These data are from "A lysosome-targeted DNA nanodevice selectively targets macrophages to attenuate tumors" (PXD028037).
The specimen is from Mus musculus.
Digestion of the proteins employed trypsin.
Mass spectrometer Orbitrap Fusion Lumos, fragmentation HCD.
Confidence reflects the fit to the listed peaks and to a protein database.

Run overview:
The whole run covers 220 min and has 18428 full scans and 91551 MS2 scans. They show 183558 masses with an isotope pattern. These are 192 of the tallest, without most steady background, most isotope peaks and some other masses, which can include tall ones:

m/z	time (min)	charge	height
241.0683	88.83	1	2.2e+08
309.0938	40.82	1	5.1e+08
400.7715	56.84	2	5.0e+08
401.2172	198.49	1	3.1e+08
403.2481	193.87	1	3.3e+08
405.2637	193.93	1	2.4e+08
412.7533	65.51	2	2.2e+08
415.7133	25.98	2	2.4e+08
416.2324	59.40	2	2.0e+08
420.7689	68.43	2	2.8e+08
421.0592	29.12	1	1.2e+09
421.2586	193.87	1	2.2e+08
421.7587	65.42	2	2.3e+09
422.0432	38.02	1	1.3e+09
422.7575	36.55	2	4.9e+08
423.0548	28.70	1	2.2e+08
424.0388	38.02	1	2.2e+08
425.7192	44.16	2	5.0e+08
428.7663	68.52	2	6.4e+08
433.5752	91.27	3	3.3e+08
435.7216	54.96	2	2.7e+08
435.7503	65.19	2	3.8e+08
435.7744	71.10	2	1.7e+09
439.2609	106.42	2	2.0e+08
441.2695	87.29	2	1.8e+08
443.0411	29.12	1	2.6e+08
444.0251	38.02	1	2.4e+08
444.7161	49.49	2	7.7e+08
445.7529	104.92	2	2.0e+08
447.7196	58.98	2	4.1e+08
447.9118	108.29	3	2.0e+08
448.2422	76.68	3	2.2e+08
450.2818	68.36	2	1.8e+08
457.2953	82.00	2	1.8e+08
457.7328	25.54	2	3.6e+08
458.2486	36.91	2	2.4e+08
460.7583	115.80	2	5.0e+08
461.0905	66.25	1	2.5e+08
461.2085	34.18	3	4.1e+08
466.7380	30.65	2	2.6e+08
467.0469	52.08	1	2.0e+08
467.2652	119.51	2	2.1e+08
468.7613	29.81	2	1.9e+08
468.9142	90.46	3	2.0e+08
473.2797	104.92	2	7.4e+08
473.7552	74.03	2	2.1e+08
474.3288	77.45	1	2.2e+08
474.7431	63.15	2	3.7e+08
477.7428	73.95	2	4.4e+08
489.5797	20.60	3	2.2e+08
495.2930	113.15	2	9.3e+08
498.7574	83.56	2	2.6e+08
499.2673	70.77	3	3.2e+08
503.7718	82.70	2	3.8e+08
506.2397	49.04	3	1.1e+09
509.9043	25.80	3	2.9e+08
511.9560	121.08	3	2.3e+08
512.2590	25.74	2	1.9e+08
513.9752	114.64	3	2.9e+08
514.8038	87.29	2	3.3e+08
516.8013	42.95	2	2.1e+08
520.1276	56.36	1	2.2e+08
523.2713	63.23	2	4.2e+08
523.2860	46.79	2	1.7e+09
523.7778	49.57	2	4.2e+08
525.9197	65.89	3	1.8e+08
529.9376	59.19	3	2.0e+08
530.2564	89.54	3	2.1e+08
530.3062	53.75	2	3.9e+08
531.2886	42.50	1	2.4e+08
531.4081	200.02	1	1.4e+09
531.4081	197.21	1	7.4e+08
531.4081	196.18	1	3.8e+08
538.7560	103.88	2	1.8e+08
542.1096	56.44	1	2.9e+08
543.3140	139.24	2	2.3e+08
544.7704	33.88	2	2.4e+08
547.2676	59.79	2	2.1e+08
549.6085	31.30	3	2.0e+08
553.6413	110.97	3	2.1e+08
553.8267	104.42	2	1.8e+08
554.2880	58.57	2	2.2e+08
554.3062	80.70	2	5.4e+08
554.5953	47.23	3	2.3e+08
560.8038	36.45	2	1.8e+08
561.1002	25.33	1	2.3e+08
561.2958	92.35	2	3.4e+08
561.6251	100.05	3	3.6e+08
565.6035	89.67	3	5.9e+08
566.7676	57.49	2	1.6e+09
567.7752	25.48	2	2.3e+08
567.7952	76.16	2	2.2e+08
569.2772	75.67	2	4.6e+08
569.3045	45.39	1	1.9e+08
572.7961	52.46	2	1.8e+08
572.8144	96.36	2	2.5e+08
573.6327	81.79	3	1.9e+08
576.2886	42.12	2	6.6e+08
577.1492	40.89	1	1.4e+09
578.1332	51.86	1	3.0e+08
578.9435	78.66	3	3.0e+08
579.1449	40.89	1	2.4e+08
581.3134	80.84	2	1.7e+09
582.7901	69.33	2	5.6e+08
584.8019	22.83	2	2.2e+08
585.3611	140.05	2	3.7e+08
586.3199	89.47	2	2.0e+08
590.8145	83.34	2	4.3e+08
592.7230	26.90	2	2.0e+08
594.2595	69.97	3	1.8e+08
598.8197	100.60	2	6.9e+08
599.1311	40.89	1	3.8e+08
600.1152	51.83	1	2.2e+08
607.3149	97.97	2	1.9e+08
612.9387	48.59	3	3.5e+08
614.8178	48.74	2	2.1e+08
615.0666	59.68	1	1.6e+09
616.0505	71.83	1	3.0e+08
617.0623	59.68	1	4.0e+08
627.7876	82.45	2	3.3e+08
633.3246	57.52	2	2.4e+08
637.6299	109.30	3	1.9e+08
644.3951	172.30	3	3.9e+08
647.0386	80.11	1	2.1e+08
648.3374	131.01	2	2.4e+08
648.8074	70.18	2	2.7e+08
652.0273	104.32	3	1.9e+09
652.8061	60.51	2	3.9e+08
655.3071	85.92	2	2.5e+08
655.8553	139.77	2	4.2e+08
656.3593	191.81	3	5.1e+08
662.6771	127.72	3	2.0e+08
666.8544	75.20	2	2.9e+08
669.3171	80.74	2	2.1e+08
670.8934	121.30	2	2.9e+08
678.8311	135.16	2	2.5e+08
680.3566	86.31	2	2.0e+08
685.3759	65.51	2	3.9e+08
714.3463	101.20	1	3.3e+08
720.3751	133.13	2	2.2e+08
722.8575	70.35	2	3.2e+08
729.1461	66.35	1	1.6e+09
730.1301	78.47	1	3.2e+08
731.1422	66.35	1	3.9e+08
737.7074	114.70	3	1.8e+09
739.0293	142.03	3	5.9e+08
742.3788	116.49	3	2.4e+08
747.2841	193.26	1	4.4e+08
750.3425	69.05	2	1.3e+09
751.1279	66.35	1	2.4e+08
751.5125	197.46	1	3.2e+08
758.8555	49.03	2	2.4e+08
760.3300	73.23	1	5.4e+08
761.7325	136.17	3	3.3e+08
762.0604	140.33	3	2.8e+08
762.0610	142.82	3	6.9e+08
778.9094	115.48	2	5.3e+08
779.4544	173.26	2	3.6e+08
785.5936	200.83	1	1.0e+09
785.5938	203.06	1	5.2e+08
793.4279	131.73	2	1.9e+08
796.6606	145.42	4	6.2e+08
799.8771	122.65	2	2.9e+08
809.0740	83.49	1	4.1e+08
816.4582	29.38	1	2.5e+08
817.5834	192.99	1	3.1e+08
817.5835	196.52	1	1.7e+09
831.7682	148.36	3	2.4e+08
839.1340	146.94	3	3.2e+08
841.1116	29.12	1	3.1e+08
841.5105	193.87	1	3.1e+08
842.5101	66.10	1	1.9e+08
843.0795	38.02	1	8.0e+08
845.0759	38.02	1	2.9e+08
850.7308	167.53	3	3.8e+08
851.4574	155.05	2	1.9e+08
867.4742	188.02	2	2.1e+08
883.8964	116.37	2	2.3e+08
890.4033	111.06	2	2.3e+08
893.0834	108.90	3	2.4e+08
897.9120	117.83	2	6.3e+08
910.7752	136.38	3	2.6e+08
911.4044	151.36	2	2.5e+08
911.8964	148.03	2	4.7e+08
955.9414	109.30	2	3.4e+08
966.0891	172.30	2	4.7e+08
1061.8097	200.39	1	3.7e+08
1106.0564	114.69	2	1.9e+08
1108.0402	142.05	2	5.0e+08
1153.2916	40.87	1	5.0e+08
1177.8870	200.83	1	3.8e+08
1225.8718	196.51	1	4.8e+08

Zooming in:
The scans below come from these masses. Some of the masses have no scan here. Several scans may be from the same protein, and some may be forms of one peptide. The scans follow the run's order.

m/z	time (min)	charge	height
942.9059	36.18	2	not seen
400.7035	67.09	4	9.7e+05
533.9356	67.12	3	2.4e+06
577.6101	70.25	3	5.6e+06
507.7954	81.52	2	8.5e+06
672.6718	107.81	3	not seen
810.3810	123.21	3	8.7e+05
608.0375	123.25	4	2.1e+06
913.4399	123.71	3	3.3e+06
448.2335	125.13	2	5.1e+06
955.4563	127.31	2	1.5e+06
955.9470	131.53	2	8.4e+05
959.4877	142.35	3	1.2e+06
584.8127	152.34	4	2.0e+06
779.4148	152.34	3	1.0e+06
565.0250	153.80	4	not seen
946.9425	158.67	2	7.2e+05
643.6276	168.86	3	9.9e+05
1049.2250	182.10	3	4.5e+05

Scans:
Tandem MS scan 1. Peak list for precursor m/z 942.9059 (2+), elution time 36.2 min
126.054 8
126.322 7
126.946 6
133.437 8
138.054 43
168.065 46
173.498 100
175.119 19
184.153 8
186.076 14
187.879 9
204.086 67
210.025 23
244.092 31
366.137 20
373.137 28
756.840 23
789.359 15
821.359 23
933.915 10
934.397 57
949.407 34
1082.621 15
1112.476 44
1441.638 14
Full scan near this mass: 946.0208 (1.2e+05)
Top candidate: NEEASNKYC(+57.02)QEELDR, probability 0.99
Protein: Guanylate-binding protein 6 (Gbp6, A0A0G2JDV3)
Annotated peaks:
- parent-NH3++, 934.397
- y8+, 1112.476
- y7+, 949.407
- b2+, 244.092
- b3+, 373.137
- y13++, 821.359
- y12++, 756.840
- y1+, 175.119
- y6+, 789.359
- y11+, 1441.638
- parent-H2O++, 933.915

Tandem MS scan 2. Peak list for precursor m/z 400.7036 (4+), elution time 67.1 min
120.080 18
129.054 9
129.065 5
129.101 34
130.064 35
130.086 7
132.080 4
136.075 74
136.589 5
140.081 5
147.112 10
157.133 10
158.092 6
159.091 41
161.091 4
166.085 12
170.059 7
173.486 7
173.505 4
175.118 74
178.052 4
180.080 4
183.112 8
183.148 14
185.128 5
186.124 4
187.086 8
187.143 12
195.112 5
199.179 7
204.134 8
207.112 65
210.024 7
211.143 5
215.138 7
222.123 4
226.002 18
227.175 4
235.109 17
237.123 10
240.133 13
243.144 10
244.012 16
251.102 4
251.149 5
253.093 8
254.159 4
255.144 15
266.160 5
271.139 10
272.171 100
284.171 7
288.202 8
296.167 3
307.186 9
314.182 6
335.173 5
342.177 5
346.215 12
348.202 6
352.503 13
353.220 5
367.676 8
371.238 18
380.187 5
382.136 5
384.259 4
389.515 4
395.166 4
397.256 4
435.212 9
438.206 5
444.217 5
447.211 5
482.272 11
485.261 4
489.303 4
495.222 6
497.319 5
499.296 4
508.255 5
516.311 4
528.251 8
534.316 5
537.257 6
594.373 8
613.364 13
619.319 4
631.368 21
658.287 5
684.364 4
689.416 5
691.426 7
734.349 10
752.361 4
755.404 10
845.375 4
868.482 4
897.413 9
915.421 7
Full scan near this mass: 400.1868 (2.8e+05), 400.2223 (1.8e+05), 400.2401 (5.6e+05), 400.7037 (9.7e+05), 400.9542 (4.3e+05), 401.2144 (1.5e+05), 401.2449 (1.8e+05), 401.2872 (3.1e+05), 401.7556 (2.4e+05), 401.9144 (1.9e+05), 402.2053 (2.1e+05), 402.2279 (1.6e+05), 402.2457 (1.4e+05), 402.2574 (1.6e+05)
Top candidate: EKIEHDYWQVPR, probability 0.99
Protein: Guanylate-binding protein 6 (Gbp6, A0A0G2JDV3) (or a close relative)
Annotated peaks:
- y2+, 272.171
- y1+, 175.118
- Y immonium, 136.075
- W immonium, 159.091
- y3+, 371.238
- y2-NH3+, 255.144
- b2-H2O+, 240.133
- y4-NH3+, 482.272
- b6-H2O+, 734.349
- b7-H2O+, 897.413
- b6-H2O++, 367.676
- b7+, 915.421
- y1-NH3+, 158.092
- b3-H2O+, 353.220
- internal-EHD, 382.136
- y2++, 136.589
- y2-H2O+, 254.159
- b5-H2O+, 619.319
- b6+, 752.361
- y3++, 186.124
- y4+, 499.296

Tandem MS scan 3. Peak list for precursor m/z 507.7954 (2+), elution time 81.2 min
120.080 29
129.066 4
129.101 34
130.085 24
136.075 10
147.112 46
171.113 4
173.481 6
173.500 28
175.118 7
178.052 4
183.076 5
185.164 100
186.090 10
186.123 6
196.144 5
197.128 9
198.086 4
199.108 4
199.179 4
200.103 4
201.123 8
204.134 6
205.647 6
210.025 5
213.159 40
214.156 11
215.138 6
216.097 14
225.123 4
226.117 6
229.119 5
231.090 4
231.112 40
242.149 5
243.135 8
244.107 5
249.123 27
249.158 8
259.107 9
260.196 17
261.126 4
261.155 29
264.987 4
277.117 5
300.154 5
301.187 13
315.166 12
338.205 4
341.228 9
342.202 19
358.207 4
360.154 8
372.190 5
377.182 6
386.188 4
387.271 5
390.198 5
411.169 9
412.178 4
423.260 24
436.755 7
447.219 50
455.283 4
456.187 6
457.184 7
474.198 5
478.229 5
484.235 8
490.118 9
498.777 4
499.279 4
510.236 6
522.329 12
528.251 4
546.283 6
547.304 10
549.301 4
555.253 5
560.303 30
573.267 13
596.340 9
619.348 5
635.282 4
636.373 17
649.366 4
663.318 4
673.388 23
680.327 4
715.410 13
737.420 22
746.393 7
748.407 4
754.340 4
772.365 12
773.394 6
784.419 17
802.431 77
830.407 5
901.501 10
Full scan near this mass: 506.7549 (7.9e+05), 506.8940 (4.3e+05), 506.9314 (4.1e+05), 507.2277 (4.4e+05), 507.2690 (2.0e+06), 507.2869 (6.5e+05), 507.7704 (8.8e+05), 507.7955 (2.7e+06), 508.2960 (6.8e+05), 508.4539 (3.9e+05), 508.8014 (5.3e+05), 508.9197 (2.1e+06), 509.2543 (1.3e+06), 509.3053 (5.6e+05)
Top candidate: LVELIGENK, probability 0.99
Protein: Guanylate-binding protein 6 (Gbp6, A0A0G2JDV3)
Annotated peaks:
- a2+, 185.164
- y7+, 802.431
- y4+, 447.219
- y1+, 147.112
- b2+, 213.159
- y1-H2O+, 129.101
- y5+, 560.303
- y2+, 261.155
- y1-NH3+, 130.085
- y6+, 673.388
- b3+, 342.202
- y7-H2O+, 784.419
- y8+, 901.501
- internal-VE-CO, 201.123
- internal-EL, 243.135
- internal-EL-CO, 215.138
- internal-VE, 229.119
- y3+, 390.198
- internal-IGE, 300.154
- y3-H2O+, 372.190
- b4+, 455.283
- internal-IG, 171.113
- internal-EL-H2O, 225.123
- parent-NH3++, 499.279

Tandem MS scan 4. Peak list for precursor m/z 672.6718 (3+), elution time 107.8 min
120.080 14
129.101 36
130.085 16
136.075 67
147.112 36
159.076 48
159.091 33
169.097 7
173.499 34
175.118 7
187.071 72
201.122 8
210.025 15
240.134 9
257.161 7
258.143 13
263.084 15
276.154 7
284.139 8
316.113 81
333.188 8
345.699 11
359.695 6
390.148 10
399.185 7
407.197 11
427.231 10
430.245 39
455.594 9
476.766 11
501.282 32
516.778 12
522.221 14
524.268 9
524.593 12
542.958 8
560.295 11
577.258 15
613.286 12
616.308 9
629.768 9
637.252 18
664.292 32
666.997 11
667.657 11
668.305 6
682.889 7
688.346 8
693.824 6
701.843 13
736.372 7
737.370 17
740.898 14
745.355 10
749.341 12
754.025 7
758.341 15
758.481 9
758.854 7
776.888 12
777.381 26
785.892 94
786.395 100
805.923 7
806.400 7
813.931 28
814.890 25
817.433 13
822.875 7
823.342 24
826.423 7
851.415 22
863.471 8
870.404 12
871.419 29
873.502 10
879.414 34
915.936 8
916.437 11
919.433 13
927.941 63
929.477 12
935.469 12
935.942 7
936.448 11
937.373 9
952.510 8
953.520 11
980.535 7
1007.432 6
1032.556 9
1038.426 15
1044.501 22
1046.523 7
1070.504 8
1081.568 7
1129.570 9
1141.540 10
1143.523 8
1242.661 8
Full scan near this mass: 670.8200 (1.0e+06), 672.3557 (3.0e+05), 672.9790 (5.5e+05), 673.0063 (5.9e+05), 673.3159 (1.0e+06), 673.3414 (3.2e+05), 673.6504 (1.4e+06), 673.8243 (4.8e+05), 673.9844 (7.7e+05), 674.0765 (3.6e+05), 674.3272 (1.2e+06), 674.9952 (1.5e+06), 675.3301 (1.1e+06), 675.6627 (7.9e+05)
Top candidate: C(+39.99)FVFDRPTHDKELLQK, probability 0.75
Protein: Guanylate-binding protein 6 (Gbp6, A0A0G2JDV3), if the peptide is right
Annotated peaks:
- y1-H2O+, 129.101
- y1+, 147.112
- b14++, 871.419
- y13++, 813.931
- b13++, 814.890
- y1-NH3+, 130.085
- a2+, 263.084
- b12++, 758.341
- F immonium, 120.080
- y2-NH3+, 258.143
- b15++, 935.469
- b12-H2O++, 749.341
- parent-NH3+++, 666.997
- b3+, 390.148
- y7+, 873.502
- b10++, 629.768
- y6+, 758.481
- y14++, 863.471
- b9+, 1143.523
- y13+++, 542.958
- y11++, 682.889
- y2-H2O+, 257.161
- b11++, 693.824

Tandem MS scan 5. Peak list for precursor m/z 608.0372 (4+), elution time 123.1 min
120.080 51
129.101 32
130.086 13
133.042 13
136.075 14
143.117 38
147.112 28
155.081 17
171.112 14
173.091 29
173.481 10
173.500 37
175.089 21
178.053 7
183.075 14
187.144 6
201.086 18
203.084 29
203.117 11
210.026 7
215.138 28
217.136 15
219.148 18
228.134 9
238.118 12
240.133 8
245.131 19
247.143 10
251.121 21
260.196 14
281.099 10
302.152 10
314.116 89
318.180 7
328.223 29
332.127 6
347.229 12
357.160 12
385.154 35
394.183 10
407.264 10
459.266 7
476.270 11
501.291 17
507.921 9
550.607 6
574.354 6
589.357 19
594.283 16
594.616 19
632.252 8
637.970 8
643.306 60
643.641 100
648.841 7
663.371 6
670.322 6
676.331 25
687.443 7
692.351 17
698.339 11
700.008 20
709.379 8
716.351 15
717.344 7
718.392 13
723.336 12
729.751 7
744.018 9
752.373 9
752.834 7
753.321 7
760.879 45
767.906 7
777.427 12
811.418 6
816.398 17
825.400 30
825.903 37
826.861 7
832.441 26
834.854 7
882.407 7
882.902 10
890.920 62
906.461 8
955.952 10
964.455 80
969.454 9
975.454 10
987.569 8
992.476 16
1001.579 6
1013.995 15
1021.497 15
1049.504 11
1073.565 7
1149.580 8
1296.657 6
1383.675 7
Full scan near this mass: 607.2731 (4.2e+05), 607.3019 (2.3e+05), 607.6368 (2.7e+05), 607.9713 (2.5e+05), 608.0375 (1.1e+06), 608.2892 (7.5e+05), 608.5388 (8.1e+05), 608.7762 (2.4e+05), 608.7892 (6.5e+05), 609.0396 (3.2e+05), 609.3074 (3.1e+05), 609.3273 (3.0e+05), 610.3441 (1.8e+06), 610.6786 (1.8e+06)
Top candidate: EAMAVFMEHSFKDENQQFLK, probability 0.99
Protein: Guanylate-binding protein 6 (Gbp6, A0A0G2JDV3) (or a close relative)
Annotated peaks:
- y15+++ M+1, 643.641
- b3-H2O+, 314.116
- y15++, 964.455
- y14++, 890.920
- y15+++, 643.306
- F immonium, 120.080
- y12++, 760.879
- internal-AV-CO, 143.117
- y13++ M+1, 825.903
- b4-H2O+, 385.154
- y1-H2O+, 129.101
- y13++, 825.400
- internal-AM, 203.084
- a2+, 173.091
- y1+, 147.112
- y16+++, 676.331
- internal-AM-CO, 175.089
- y17+++, 700.008
- y14+++ M+1, 594.616
- b2+, 201.086
- internal-VF-CO, 219.148
- y13-H2O++, 816.398
- y11++, 692.351
- y14+++, 594.283
- y8+, 1021.497
- y16++, 1013.995
- internal-AV, 171.112
- y2+, 260.196
- b2-H2O+, 183.075
- y1-NH3+, 130.086
- y6+, 777.427
- y17++, 1049.504
- y15-NH3++, 955.952
- y14-NH3++ M+1, 882.902
- internal-MAV, 302.152
- y3+, 407.264
- internal-VF, 247.143
- y12-NH3++, 752.373
- y7+, 906.461
- y9+, 1149.580
- internal-AVF, 318.180
- y11+, 1383.675
- y14-NH3++, 882.407
- b14++, 826.861
- y10++, 648.841
- b13-H2O++, 753.321
- b3+, 332.127
- y5+, 663.371
- y13+++, 550.607
- y10+, 1296.657

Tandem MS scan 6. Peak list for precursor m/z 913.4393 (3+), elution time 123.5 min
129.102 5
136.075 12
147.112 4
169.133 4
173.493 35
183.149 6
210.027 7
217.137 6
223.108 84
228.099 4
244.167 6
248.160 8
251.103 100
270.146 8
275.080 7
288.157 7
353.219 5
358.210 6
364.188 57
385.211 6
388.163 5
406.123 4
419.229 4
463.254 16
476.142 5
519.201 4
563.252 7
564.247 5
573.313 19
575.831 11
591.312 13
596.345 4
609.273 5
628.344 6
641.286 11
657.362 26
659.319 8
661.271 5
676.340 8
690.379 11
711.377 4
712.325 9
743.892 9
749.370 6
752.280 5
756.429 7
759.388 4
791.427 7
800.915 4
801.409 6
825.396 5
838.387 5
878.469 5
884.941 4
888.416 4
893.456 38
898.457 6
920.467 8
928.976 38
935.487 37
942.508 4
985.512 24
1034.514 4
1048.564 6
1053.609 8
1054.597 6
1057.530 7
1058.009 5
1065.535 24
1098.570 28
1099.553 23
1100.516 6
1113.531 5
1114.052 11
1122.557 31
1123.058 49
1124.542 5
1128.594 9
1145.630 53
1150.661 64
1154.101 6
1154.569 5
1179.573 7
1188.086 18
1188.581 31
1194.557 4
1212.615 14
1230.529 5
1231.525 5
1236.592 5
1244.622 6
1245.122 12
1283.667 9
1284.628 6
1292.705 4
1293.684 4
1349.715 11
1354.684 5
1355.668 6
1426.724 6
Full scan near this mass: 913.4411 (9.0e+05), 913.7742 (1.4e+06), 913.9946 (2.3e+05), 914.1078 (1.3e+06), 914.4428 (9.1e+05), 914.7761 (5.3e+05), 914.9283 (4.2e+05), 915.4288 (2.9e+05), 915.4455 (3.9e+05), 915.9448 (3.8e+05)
Top candidate: SYLMNC(+57.02)LAGQNHGFPLGSTVQSQTK, probability 0.99
Protein: Guanylate-binding protein 6 (Gbp6, A0A0G2JDV3)
Annotated peaks:
- b2+, 251.103
- a2+, 223.108
- b3+, 364.188
- y11+, 1145.630
- y21++ M+1, 1123.058
- y18++, 928.976
- y17++, 893.456
- y9+, 935.487
- y21++, 1122.557
- y22++ M+1, 1188.581
- y20++, 1065.535
- y19++, 985.512
- y11++, 573.313
- y22++, 1188.086
- y4+, 463.254
- y5+, 591.312
- Y immonium, 136.075
- y23++ M+1, 1245.122
- y6+, 690.379
- y13+, 1349.715
- y21-NH3++, 1114.052
- y11-NH3+, 1128.594
- y14++, 743.892
- internal-STV-H2O, 270.146
- y2+, 248.160
- y18-NH3++, 920.467
- y22-NH3++, 1179.573
- y7+, 791.427
- internal-NC(+57.02), 275.080
- internal-STV, 288.157
- y10+, 1048.564
- y23++, 1244.622
- y3-H2O+, 358.210
- y8+, 878.469
- y21-H2O++, 1113.531
- b5+, 609.273
- y1-H2O+, 129.102
- b6-NH3+, 752.280
- y15++, 800.915
- y1+, 147.112
- y17-NH3++, 884.941
- y12+, 1292.705
- internal-MNC(+57.02), 406.123

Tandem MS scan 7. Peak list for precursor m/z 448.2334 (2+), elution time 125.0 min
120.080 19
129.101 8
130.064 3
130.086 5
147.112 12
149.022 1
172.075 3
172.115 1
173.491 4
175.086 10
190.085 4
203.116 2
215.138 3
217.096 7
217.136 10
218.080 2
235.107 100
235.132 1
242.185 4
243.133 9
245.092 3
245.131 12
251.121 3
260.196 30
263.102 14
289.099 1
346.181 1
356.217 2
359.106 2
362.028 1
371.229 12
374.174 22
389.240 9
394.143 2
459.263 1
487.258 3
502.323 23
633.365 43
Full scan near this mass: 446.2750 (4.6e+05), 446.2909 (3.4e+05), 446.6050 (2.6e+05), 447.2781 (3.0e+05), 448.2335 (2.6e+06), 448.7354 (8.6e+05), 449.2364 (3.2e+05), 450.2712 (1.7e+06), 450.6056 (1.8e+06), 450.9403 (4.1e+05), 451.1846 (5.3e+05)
Top candidate: DFMLELK, probability 0.99
Protein: Guanylate-binding protein 6 (Gbp6, A0A0G2JDV3) (or a close relative)
Annotated peaks:
- a2+, 235.107
- y5+, 633.365
- y2+, 260.196
- y4+, 502.323
- internal-MLE, 374.174
- F immonium, 120.080
- b2+, 263.102
- y3-H2O+, 371.229
- internal-ML, 245.131
- y1+, 147.112
- internal-ML-CO, 217.136
- internal-LE, 243.133
- y3+, 389.240
- y1-H2O+, 129.101
- y1-NH3+, 130.086
- y2-H2O+, 242.185
- b2-H2O+, 245.092
- internal-LE-CO, 215.138
- internal-MLEL, 487.258
- internal-LEL, 356.217
- b3+, 394.143

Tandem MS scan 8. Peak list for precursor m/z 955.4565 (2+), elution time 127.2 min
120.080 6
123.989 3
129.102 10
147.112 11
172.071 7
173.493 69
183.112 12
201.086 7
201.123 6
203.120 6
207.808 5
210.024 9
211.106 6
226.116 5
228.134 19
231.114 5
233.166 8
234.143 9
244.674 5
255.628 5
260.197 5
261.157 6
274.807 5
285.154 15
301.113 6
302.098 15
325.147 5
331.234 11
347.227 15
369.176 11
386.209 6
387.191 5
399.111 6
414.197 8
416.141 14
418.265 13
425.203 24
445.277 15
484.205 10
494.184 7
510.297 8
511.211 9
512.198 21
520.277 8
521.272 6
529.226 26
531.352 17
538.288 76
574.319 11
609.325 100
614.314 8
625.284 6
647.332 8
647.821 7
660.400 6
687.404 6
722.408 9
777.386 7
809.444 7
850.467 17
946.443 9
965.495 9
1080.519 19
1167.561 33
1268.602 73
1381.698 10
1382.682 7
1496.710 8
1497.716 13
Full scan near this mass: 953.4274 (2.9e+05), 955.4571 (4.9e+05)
Top candidate: LNGEDITSDDYLENALK, probability 0.99
Protein: Guanylate-binding protein 6 (Gbp6, A0A0G2JDV3)
Annotated peaks:
- y11+, 1268.602
- y10+, 1167.561
- b5+, 529.226
- b5-NH3+, 512.198
- y9+, 1080.519
- b2+, 228.134
- y7+, 850.467
- y4+, 445.277
- b3+, 285.154
- internal-GED, 302.098
- internal-NGED, 416.141
- y13+ M+1, 1497.716
- y1+, 147.112
- y3+, 331.234
- y5+, 574.319
- y12+, 1381.698
- y1-H2O+, 129.102
- y8+, 965.495
- parent-H2O++, 946.443
- b5-H2O+, 511.211
- b4+, 414.197
- y13+, 1496.710
- b2-NH3+, 211.106
- internal-NGE, 301.113
- y6+, 687.404
- b6-NH3+, 625.284
- y2+, 260.197

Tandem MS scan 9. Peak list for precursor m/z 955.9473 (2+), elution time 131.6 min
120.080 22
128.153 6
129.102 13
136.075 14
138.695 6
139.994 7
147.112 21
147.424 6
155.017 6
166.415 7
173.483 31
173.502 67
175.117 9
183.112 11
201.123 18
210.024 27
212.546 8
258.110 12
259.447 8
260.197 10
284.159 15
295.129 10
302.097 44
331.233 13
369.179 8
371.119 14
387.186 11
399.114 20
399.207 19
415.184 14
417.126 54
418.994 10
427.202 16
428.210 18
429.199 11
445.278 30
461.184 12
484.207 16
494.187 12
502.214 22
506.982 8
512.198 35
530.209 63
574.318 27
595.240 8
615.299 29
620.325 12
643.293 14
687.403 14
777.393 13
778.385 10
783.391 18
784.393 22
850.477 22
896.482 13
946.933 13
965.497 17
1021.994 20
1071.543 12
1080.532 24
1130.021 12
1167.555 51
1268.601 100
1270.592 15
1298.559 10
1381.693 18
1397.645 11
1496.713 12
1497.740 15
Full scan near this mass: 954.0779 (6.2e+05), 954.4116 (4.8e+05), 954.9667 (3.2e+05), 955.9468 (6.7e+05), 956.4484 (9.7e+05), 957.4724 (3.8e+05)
Compared with scan 8, this peptide measures about 0.98 Da heavier. The peaks in common include that scan's y6+, y7+, y8+, y9+, y10+, y11+, y12+ and y13+. Moved by the same mass: that scan's b4+ to 415.184, b5+ to 530.209.
Top candidate: LN(+0.98)GEDITSDDYLENALK, probability 0.98
Protein: Guanylate-binding protein 6 (Gbp6, A0A0G2JDV3)
Annotated peaks:
- y11+, 1268.601
- b5+, 530.209
- internal-N(+0.98)GED, 417.126
- y10+, 1167.555
- internal-N(+0.98)GE, 302.097
- b5-H2O+, 512.198
- y4+, 445.278
- a6+, 615.299
- y5+, 574.318
- y9+, 1080.532
- a5+, 502.214
- y7+, 850.477
- y1+, 147.112
- a2+, 201.123
- y12+, 1381.693
- y8+, 965.497
- b4+, 415.184
- Y immonium, 136.075
- b6+, 643.293
- y6+, 687.403
- y1-H2O+, 129.102
- y3+, 331.233
- parent-H2O++, 946.933
- y13+, 1496.713
- a4+, 387.186
- y2+, 260.197

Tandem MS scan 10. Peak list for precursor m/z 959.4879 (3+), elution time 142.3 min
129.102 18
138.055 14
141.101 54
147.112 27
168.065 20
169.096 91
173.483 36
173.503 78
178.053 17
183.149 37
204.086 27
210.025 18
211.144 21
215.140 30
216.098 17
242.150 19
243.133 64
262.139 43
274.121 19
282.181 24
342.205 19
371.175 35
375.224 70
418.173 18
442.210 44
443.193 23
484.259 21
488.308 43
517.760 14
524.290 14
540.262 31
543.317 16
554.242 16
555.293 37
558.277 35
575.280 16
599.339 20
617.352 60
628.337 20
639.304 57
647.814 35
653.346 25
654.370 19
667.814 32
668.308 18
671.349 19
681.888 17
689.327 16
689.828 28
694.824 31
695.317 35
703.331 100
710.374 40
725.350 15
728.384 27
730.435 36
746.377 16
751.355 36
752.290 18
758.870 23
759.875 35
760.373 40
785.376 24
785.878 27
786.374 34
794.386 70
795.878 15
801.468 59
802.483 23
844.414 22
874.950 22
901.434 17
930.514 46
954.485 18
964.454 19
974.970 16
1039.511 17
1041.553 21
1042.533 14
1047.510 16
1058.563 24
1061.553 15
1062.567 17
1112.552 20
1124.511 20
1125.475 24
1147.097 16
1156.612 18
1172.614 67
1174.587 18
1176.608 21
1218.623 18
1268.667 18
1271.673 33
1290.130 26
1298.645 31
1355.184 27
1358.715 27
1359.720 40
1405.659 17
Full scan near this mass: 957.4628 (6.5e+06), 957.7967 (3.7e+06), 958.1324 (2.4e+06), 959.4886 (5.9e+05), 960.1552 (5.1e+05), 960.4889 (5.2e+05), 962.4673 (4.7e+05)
Top candidate: APIC(+57.02)LVENHNEQLSVNQEAIEILDK, probability 0.99
Protein: Guanylate-binding protein 6 (Gbp6, A0A0G2JDV3) (or a close relative)
Annotated peaks:
- b12++, 703.331
- b2+, 169.096
- y3+, 375.224
- b14-H2O++, 794.386
- y10+, 1172.614
- internal-IE, 243.133
- y5+, 617.352
- y7+, 801.468
- b11++, 639.304
- a2+, 141.101
- y8+, 930.514
- b4+, 442.210
- y2+, 262.139
- y4+, 488.308
- y12+ M+1, 1359.720
- b13++ M+1, 760.373
- b5+, 555.293
- internal-PI-CO, 183.149
- y6+, 730.435
- b13-NH3++, 751.355
- b13++, 759.875
- internal-PIC(+57.02), 371.175
- y11+, 1271.673
- b12-NH3++, 694.824
- internal-IE-CO, 215.140
- y1+, 147.112
- y12+, 1358.715
- b3+, 282.181
- y9+, 1058.563
- b15-NH3++, 844.414
- internal-PIC(+57.02)L, 484.259
- y9-NH3+, 1041.553
- internal-PI, 211.144
- y5-H2O+, 599.339
- internal-LVE, 342.205
- internal-IC(+57.02), 274.121
- b6+, 654.370
- internal-QL, 242.150
- y12-NH3++, 671.349
- y1-H2O+, 129.102
- b16-NH3++, 901.434
- b12+, 1405.659
- y18++, 1047.510
- b9++, 517.760

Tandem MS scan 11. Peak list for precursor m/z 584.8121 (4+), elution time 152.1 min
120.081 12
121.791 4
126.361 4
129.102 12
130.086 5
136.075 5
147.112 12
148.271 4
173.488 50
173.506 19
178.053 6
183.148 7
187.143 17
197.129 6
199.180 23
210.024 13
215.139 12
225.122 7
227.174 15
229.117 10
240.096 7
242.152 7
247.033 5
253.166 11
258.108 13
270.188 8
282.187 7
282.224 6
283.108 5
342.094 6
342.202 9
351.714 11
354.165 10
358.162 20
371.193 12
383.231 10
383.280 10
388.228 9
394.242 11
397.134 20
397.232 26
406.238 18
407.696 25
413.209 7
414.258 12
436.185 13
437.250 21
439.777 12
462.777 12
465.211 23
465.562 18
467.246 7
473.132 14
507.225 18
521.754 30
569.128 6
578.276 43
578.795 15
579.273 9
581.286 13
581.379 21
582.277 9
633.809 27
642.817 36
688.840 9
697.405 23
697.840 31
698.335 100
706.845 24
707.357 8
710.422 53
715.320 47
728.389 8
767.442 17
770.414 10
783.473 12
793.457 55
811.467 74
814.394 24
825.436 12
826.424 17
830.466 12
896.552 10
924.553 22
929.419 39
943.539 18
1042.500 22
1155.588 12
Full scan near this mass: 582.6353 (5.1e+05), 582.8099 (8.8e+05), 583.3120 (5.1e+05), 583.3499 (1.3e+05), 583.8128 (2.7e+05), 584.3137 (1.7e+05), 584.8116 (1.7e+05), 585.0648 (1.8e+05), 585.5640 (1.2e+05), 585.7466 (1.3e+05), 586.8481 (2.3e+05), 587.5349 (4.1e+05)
Top candidate: LRLPTETLQELLDVHAAC(+57.02)EK, probability 0.99
Protein: Guanylate-binding protein 6 (Gbp6, A0A0G2JDV3)
Annotated peaks:
- y12-NH3++, 698.335
- b7+, 811.467
- b7-H2O+, 793.457
- b6+, 710.422
- y6+, 715.320
- y8+, 929.419
- y11++, 642.817
- y12-H2O++, 697.840
- y9++, 521.754
- y11-H2O++, 633.809
- b7-H2O++, 397.232
- y7++, 407.696
- y7+, 814.394
- y12++, 706.845
- internal-LL-CO, 199.180
- y8++, 465.211
- y9+, 1042.500
- b8+, 924.553
- b5+, 581.379
- y6++, 358.162
- y4+, 507.225
- b7++, 406.238
- internal-TL-CO, 187.143
- internal-LL, 227.174
- internal-QE, 258.108
- y3+, 436.185
- a7+, 783.473
- y10+, 1155.588
- internal-TL, 215.139
- internal-LQE, 371.193
- y1+, 147.112
- y1-H2O+, 129.102
- b8++, 462.777
- b2-NH3+, 253.166
- b3+, 383.280
- internal-LD, 229.117
- a8+, 896.552
- internal-LLD, 342.202
- b2+, 270.188
- internal-LQ, 242.152
- b5-H2O++, 282.187
- internal-QE-H2O, 240.096
- internal-TL-H2O, 197.129
- y1-NH3+, 130.086

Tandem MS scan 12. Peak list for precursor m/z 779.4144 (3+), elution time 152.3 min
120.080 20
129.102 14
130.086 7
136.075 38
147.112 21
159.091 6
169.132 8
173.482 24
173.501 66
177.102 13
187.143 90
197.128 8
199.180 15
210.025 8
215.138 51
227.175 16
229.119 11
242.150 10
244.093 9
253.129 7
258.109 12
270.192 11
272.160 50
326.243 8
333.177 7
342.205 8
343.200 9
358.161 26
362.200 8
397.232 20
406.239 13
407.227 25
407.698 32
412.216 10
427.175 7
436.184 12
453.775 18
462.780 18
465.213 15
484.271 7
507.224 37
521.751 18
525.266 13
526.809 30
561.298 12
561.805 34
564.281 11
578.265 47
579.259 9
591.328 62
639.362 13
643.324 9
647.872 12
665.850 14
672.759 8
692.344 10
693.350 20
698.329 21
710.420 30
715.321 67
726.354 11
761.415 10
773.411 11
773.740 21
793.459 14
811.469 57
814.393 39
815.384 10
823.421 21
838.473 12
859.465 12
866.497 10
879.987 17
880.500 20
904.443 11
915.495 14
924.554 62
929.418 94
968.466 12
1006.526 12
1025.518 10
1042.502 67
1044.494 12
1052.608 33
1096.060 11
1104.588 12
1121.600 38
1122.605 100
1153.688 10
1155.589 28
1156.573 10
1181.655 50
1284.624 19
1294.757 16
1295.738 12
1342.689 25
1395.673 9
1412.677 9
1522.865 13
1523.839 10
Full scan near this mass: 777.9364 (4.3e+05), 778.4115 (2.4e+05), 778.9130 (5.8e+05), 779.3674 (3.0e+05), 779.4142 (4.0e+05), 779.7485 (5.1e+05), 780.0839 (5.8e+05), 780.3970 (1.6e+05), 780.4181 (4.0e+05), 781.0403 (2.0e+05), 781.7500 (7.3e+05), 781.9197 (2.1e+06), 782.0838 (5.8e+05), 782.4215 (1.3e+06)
The same neutral mass as scan 11, at another charge and at about the same time. Recurring here: scan 11's y6++, y7+, y7++, y8+, y8++, y9+, y9++ and y10+.
Top candidate: LRLPTETLQELLDVHAAC(+57.02)EK, probability 0.99
Protein: Guanylate-binding protein 6 (Gbp6, A0A0G2JDV3)
Annotated peaks:
- y8+, 929.418
- internal-TL-CO, 187.143
- y6+, 715.321
- y9+, 1042.502
- b10++, 591.328
- b8+, 924.554
- b7+, 811.469
- internal-TL, 215.138
- b10+, 1181.655
- y5+, 578.265
- y7+, 814.393
- y4+, 507.224
- b9+, 1052.608
- y7++, 407.698
- b9++, 526.809
- b6+, 710.420
- y10+, 1155.589
- y6++, 358.161
- parent-NH3+++, 773.740
- y12-NH3++, 698.329
- y1+, 147.112
- b7-H2O++, 397.232
- y11+, 1284.624
- y9++, 521.751
- b8++, 462.780
- b8-H2O++, 453.775
- b15++, 879.987
- internal-LL, 227.175
- b11+, 1294.757
- internal-LL-CO, 199.180
- y8++, 465.213
- b16++, 915.495
- b7-H2O+, 793.459
- y1-H2O+, 129.102
- b13+, 1522.865
- b11-NH3++, 639.362
- b7++, 406.239
- b11++, 647.872
- internal-QE, 258.109
- y3+, 436.184
- y17-H2O++, 968.466
- parent-H2O+++, 773.411
- b2+, 270.192
- internal-LD, 229.119
- y18-NH3++, 1025.518
- internal-LQ, 242.150
- y12+, 1412.677
- y12-NH3+, 1395.673
- internal-TLQ, 343.200
- internal-LLD, 342.205
- internal-TL-H2O, 197.128
- y1-NH3+, 130.086

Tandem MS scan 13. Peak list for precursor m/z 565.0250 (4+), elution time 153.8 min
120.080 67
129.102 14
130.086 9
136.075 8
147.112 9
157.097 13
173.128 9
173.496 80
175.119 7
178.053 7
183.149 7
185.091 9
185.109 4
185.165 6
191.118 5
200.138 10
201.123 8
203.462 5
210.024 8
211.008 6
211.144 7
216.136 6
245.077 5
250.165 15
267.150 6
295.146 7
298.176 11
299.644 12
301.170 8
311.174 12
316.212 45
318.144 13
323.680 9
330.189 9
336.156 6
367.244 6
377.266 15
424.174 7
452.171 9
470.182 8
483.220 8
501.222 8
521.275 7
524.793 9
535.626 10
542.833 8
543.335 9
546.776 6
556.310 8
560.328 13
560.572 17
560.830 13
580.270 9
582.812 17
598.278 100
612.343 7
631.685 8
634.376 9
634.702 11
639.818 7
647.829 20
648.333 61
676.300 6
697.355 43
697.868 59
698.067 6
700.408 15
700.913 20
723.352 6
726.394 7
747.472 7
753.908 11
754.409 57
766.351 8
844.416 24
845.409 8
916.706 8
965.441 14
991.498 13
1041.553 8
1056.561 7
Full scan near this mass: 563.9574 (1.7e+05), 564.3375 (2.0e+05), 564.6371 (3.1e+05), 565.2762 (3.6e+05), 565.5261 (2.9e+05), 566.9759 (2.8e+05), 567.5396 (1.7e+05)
Top candidate: LSKDFMENISTFFVPC(+57.02)GHK, probability 0.99
Protein: Guanylate-binding protein 6 (Gbp6, A0A0G2JDV3)
Annotated peaks:
- y5+, 598.278
- F immonium, 120.080
- y6+, 697.355
- y7+, 844.416
- y1-H2O+, 129.102
- b8+, 965.441
- y8+, 991.498
- internal-STF-H2O, 318.144
- y5++, 299.644
- a2+, 173.128
- internal-PC(+57.02)GH, 452.171
- y1+, 147.112
- y1-NH3+, 130.086
- b2+, 201.123
- b8++, 483.220
- y4+, 501.222
- y2-NH3+, 267.150
- y9++, 546.776
- internal-STF, 336.156

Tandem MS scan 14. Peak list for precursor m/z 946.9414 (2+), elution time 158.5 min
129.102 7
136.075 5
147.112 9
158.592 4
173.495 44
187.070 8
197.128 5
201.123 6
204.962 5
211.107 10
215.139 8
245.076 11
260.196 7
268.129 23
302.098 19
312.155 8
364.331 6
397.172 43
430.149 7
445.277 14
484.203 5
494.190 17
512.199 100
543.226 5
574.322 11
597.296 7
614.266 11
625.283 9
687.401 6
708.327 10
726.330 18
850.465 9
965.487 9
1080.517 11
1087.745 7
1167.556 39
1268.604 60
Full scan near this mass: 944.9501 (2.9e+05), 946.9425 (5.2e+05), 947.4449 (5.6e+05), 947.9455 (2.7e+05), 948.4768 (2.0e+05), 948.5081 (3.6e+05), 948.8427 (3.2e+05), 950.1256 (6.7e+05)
Against scan 8, the neutral mass is about 17.03 Da lighter. Shared peaks include that scan's y4+, y5+, y6+, y7+, y8+, y9+, y10+ and y11+. Shifted by that mass: that scan's b2+ to 211.107, b3+ to 268.129, b4+ to 397.172, b5+ to 512.199.
Top candidate: LN(-17.03)GEDITSDDYLENALK, probability 0.75
Protein: Guanylate-binding protein 6 (Gbp6, A0A0G2JDV3), if the peptide is right
Annotated peaks:
- b5+, 512.199
- y11+, 1268.604
- b4+, 397.172
- y10+, 1167.556
- b3+, 268.129
- internal-GED, 302.098
- b7+, 726.330
- b5-H2O+, 494.190
- y4+, 445.277
- y9+, 1080.517
- y5+, 574.322
- internal-ED, 245.076
- b7-H2O+, 708.327
- b2+, 211.107
- y7+, 850.465
- y8+, 965.487
- y1+, 147.112
- b6+, 625.283
- internal-GE, 187.070
- internal-IT, 215.139
- y1-H2O+, 129.102
- y2+, 260.196
- y6+, 687.401
- Y immonium, 136.075
- a5+, 484.203
- internal-IT-H2O, 197.128

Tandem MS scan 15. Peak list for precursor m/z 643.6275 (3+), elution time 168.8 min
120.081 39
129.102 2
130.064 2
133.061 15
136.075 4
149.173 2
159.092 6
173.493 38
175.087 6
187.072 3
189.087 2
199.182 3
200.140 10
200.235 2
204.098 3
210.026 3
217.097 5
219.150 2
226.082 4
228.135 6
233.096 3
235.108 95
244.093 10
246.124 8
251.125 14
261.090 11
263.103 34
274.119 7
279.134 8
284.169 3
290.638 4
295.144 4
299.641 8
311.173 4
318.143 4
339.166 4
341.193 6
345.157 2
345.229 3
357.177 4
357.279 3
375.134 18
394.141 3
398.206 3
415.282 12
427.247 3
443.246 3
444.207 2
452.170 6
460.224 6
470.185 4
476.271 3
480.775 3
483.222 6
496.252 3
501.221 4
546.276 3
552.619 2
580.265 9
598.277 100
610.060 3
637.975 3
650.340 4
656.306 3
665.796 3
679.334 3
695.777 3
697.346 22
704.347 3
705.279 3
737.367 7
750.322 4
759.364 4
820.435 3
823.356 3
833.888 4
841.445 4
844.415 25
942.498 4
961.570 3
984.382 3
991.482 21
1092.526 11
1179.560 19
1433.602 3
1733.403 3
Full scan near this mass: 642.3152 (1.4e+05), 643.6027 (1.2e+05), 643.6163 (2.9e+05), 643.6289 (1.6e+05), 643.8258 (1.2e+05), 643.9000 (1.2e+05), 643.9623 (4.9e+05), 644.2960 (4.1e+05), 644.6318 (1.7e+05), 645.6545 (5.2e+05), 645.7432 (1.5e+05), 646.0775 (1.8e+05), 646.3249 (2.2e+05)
Relative to scan 13, this peptide measures about 328.21 Da lighter. Recurring here: that scan's y4+, y5+, y5++, y6+, y7+ and y8+.
Top candidate: DFMENISTFFVPC(+57.02)GHK, probability 0.99
Protein: Guanylate-binding protein 6 (Gbp6, A0A0G2JDV3)
Annotated peaks:
- y5+, 598.277
- a2+, 235.108
- F immonium, 120.081
- b2+, 263.103
- y7+, 844.415
- y6+, 697.346
- y8+, 991.482
- y10+, 1179.560
- internal-MEN, 375.134
- y9+, 1092.526
- internal-ME, 261.090
- internal-EN, 244.093
- internal-NI-CO, 200.140
- y5++, 299.641
- internal-NI, 228.135
- internal-STFF, 483.222
- internal-PC(+57.02)GH, 452.170
- y3+, 341.193
- internal-ENI, 357.177
- internal-FF, 295.144
- internal-ENI-H2O, 339.166
- internal-EN-H2O, 226.082
- y4+, 501.221
- y13-H2O++, 759.364
- y14++, 833.888
- b6+, 750.322
- b3+, 394.141
- y8++, 496.252
- internal-ME-CO, 233.096
- y2+, 284.169
- y1-H2O+, 129.102
- internal-ENIS, 444.207
- internal-ST, 189.087

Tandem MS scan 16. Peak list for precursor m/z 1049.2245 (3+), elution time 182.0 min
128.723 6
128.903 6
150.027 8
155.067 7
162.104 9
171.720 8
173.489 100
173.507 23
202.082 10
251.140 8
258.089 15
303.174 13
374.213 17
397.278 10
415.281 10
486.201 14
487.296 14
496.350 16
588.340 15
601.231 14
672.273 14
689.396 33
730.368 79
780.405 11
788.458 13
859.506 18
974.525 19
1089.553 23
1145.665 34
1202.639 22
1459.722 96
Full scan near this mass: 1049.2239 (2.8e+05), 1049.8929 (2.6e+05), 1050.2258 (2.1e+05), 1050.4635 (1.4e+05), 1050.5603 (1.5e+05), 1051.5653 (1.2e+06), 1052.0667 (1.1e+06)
Top candidate: LGILVTTYVNAINSGAVPC(+57.02)LDDAVTTLAQR, probability 0.90
Protein: Guanylate-binding protein 6 (Gbp6, A0A0G2JDV3)
Annotated peaks:
- y13+, 1459.722
- y13++, 730.368
- b11+, 1145.665
- y6+, 689.396
- y10+, 1089.553
- y11+, 1202.639
- y9+, 974.525
- y8+, 859.506
- y3+, 374.213
- b5+, 496.350
- internal-PC(+57.02), 258.089
- y5+, 588.340
- internal-PC(+57.02)LDD, 601.231
- y4+, 487.296
- internal-PC(+57.02)LD, 486.201
- y2+, 303.174
- y7+, 788.458
- b4+, 397.278
- internal-NS, 202.082

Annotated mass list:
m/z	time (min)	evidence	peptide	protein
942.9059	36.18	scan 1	NEEASNKYC(+57.02)QEELDR	Gbp6
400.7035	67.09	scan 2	EKIEHDYWQVPR	Gbp6 (or a close relative)
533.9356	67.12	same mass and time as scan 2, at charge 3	EKIEHDYWQVPR	Gbp6 (or a close relative)
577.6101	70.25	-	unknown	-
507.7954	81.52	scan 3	LVELIGENK	Gbp6
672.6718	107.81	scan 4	C(+39.99)FVFDRPTHDKELLQK (uncertain)	Gbp6, if the peptide is right
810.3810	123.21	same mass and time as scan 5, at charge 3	EAMAVFMEHSFKDENQQFLK	Gbp6 (or a close relative)
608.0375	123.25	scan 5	EAMAVFMEHSFKDENQQFLK	Gbp6 (or a close relative)
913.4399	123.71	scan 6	SYLMNC(+57.02)LAGQNHGFPLGSTVQSQTK	Gbp6
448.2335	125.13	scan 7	DFMLELK	Gbp6 (or a close relative)
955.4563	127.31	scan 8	LNGEDITSDDYLENALK	Gbp6
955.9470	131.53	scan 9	LN(+0.98)GEDITSDDYLENALK	Gbp6
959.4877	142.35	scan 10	APIC(+57.02)LVENHNEQLSVNQEAIEILDK	Gbp6 (or a close relative)
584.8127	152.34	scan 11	LRLPTETLQELLDVHAAC(+57.02)EK	Gbp6
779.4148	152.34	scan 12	LRLPTETLQELLDVHAAC(+57.02)EK	Gbp6
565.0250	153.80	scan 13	LSKDFMENISTFFVPC(+57.02)GHK	Gbp6
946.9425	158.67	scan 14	LN(-17.03)GEDITSDDYLENALK (uncertain)	Gbp6, if the peptide is right
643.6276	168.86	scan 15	DFMENISTFFVPC(+57.02)GHK	Gbp6
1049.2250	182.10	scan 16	LGILVTTYVNAINSGAVPC(+57.02)LDDAVTTLAQR	Gbp6

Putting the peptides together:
- Scans 1, 2, 3, 5, 6, 7, 8, 9, 10, 11, 12, 13, 15 and 16: 12 peptides of Guanylate-binding protein 6 (Gbp6, A0A0G2JDV3). These scans cover residues 7-31, 50-74, 180-203, 290-319, 340-379, 381-389, 396-429 and 436-447 of its 611 residues. 4 of the peptides could also come from a close relative. Scans 4 and 14 may belong here too.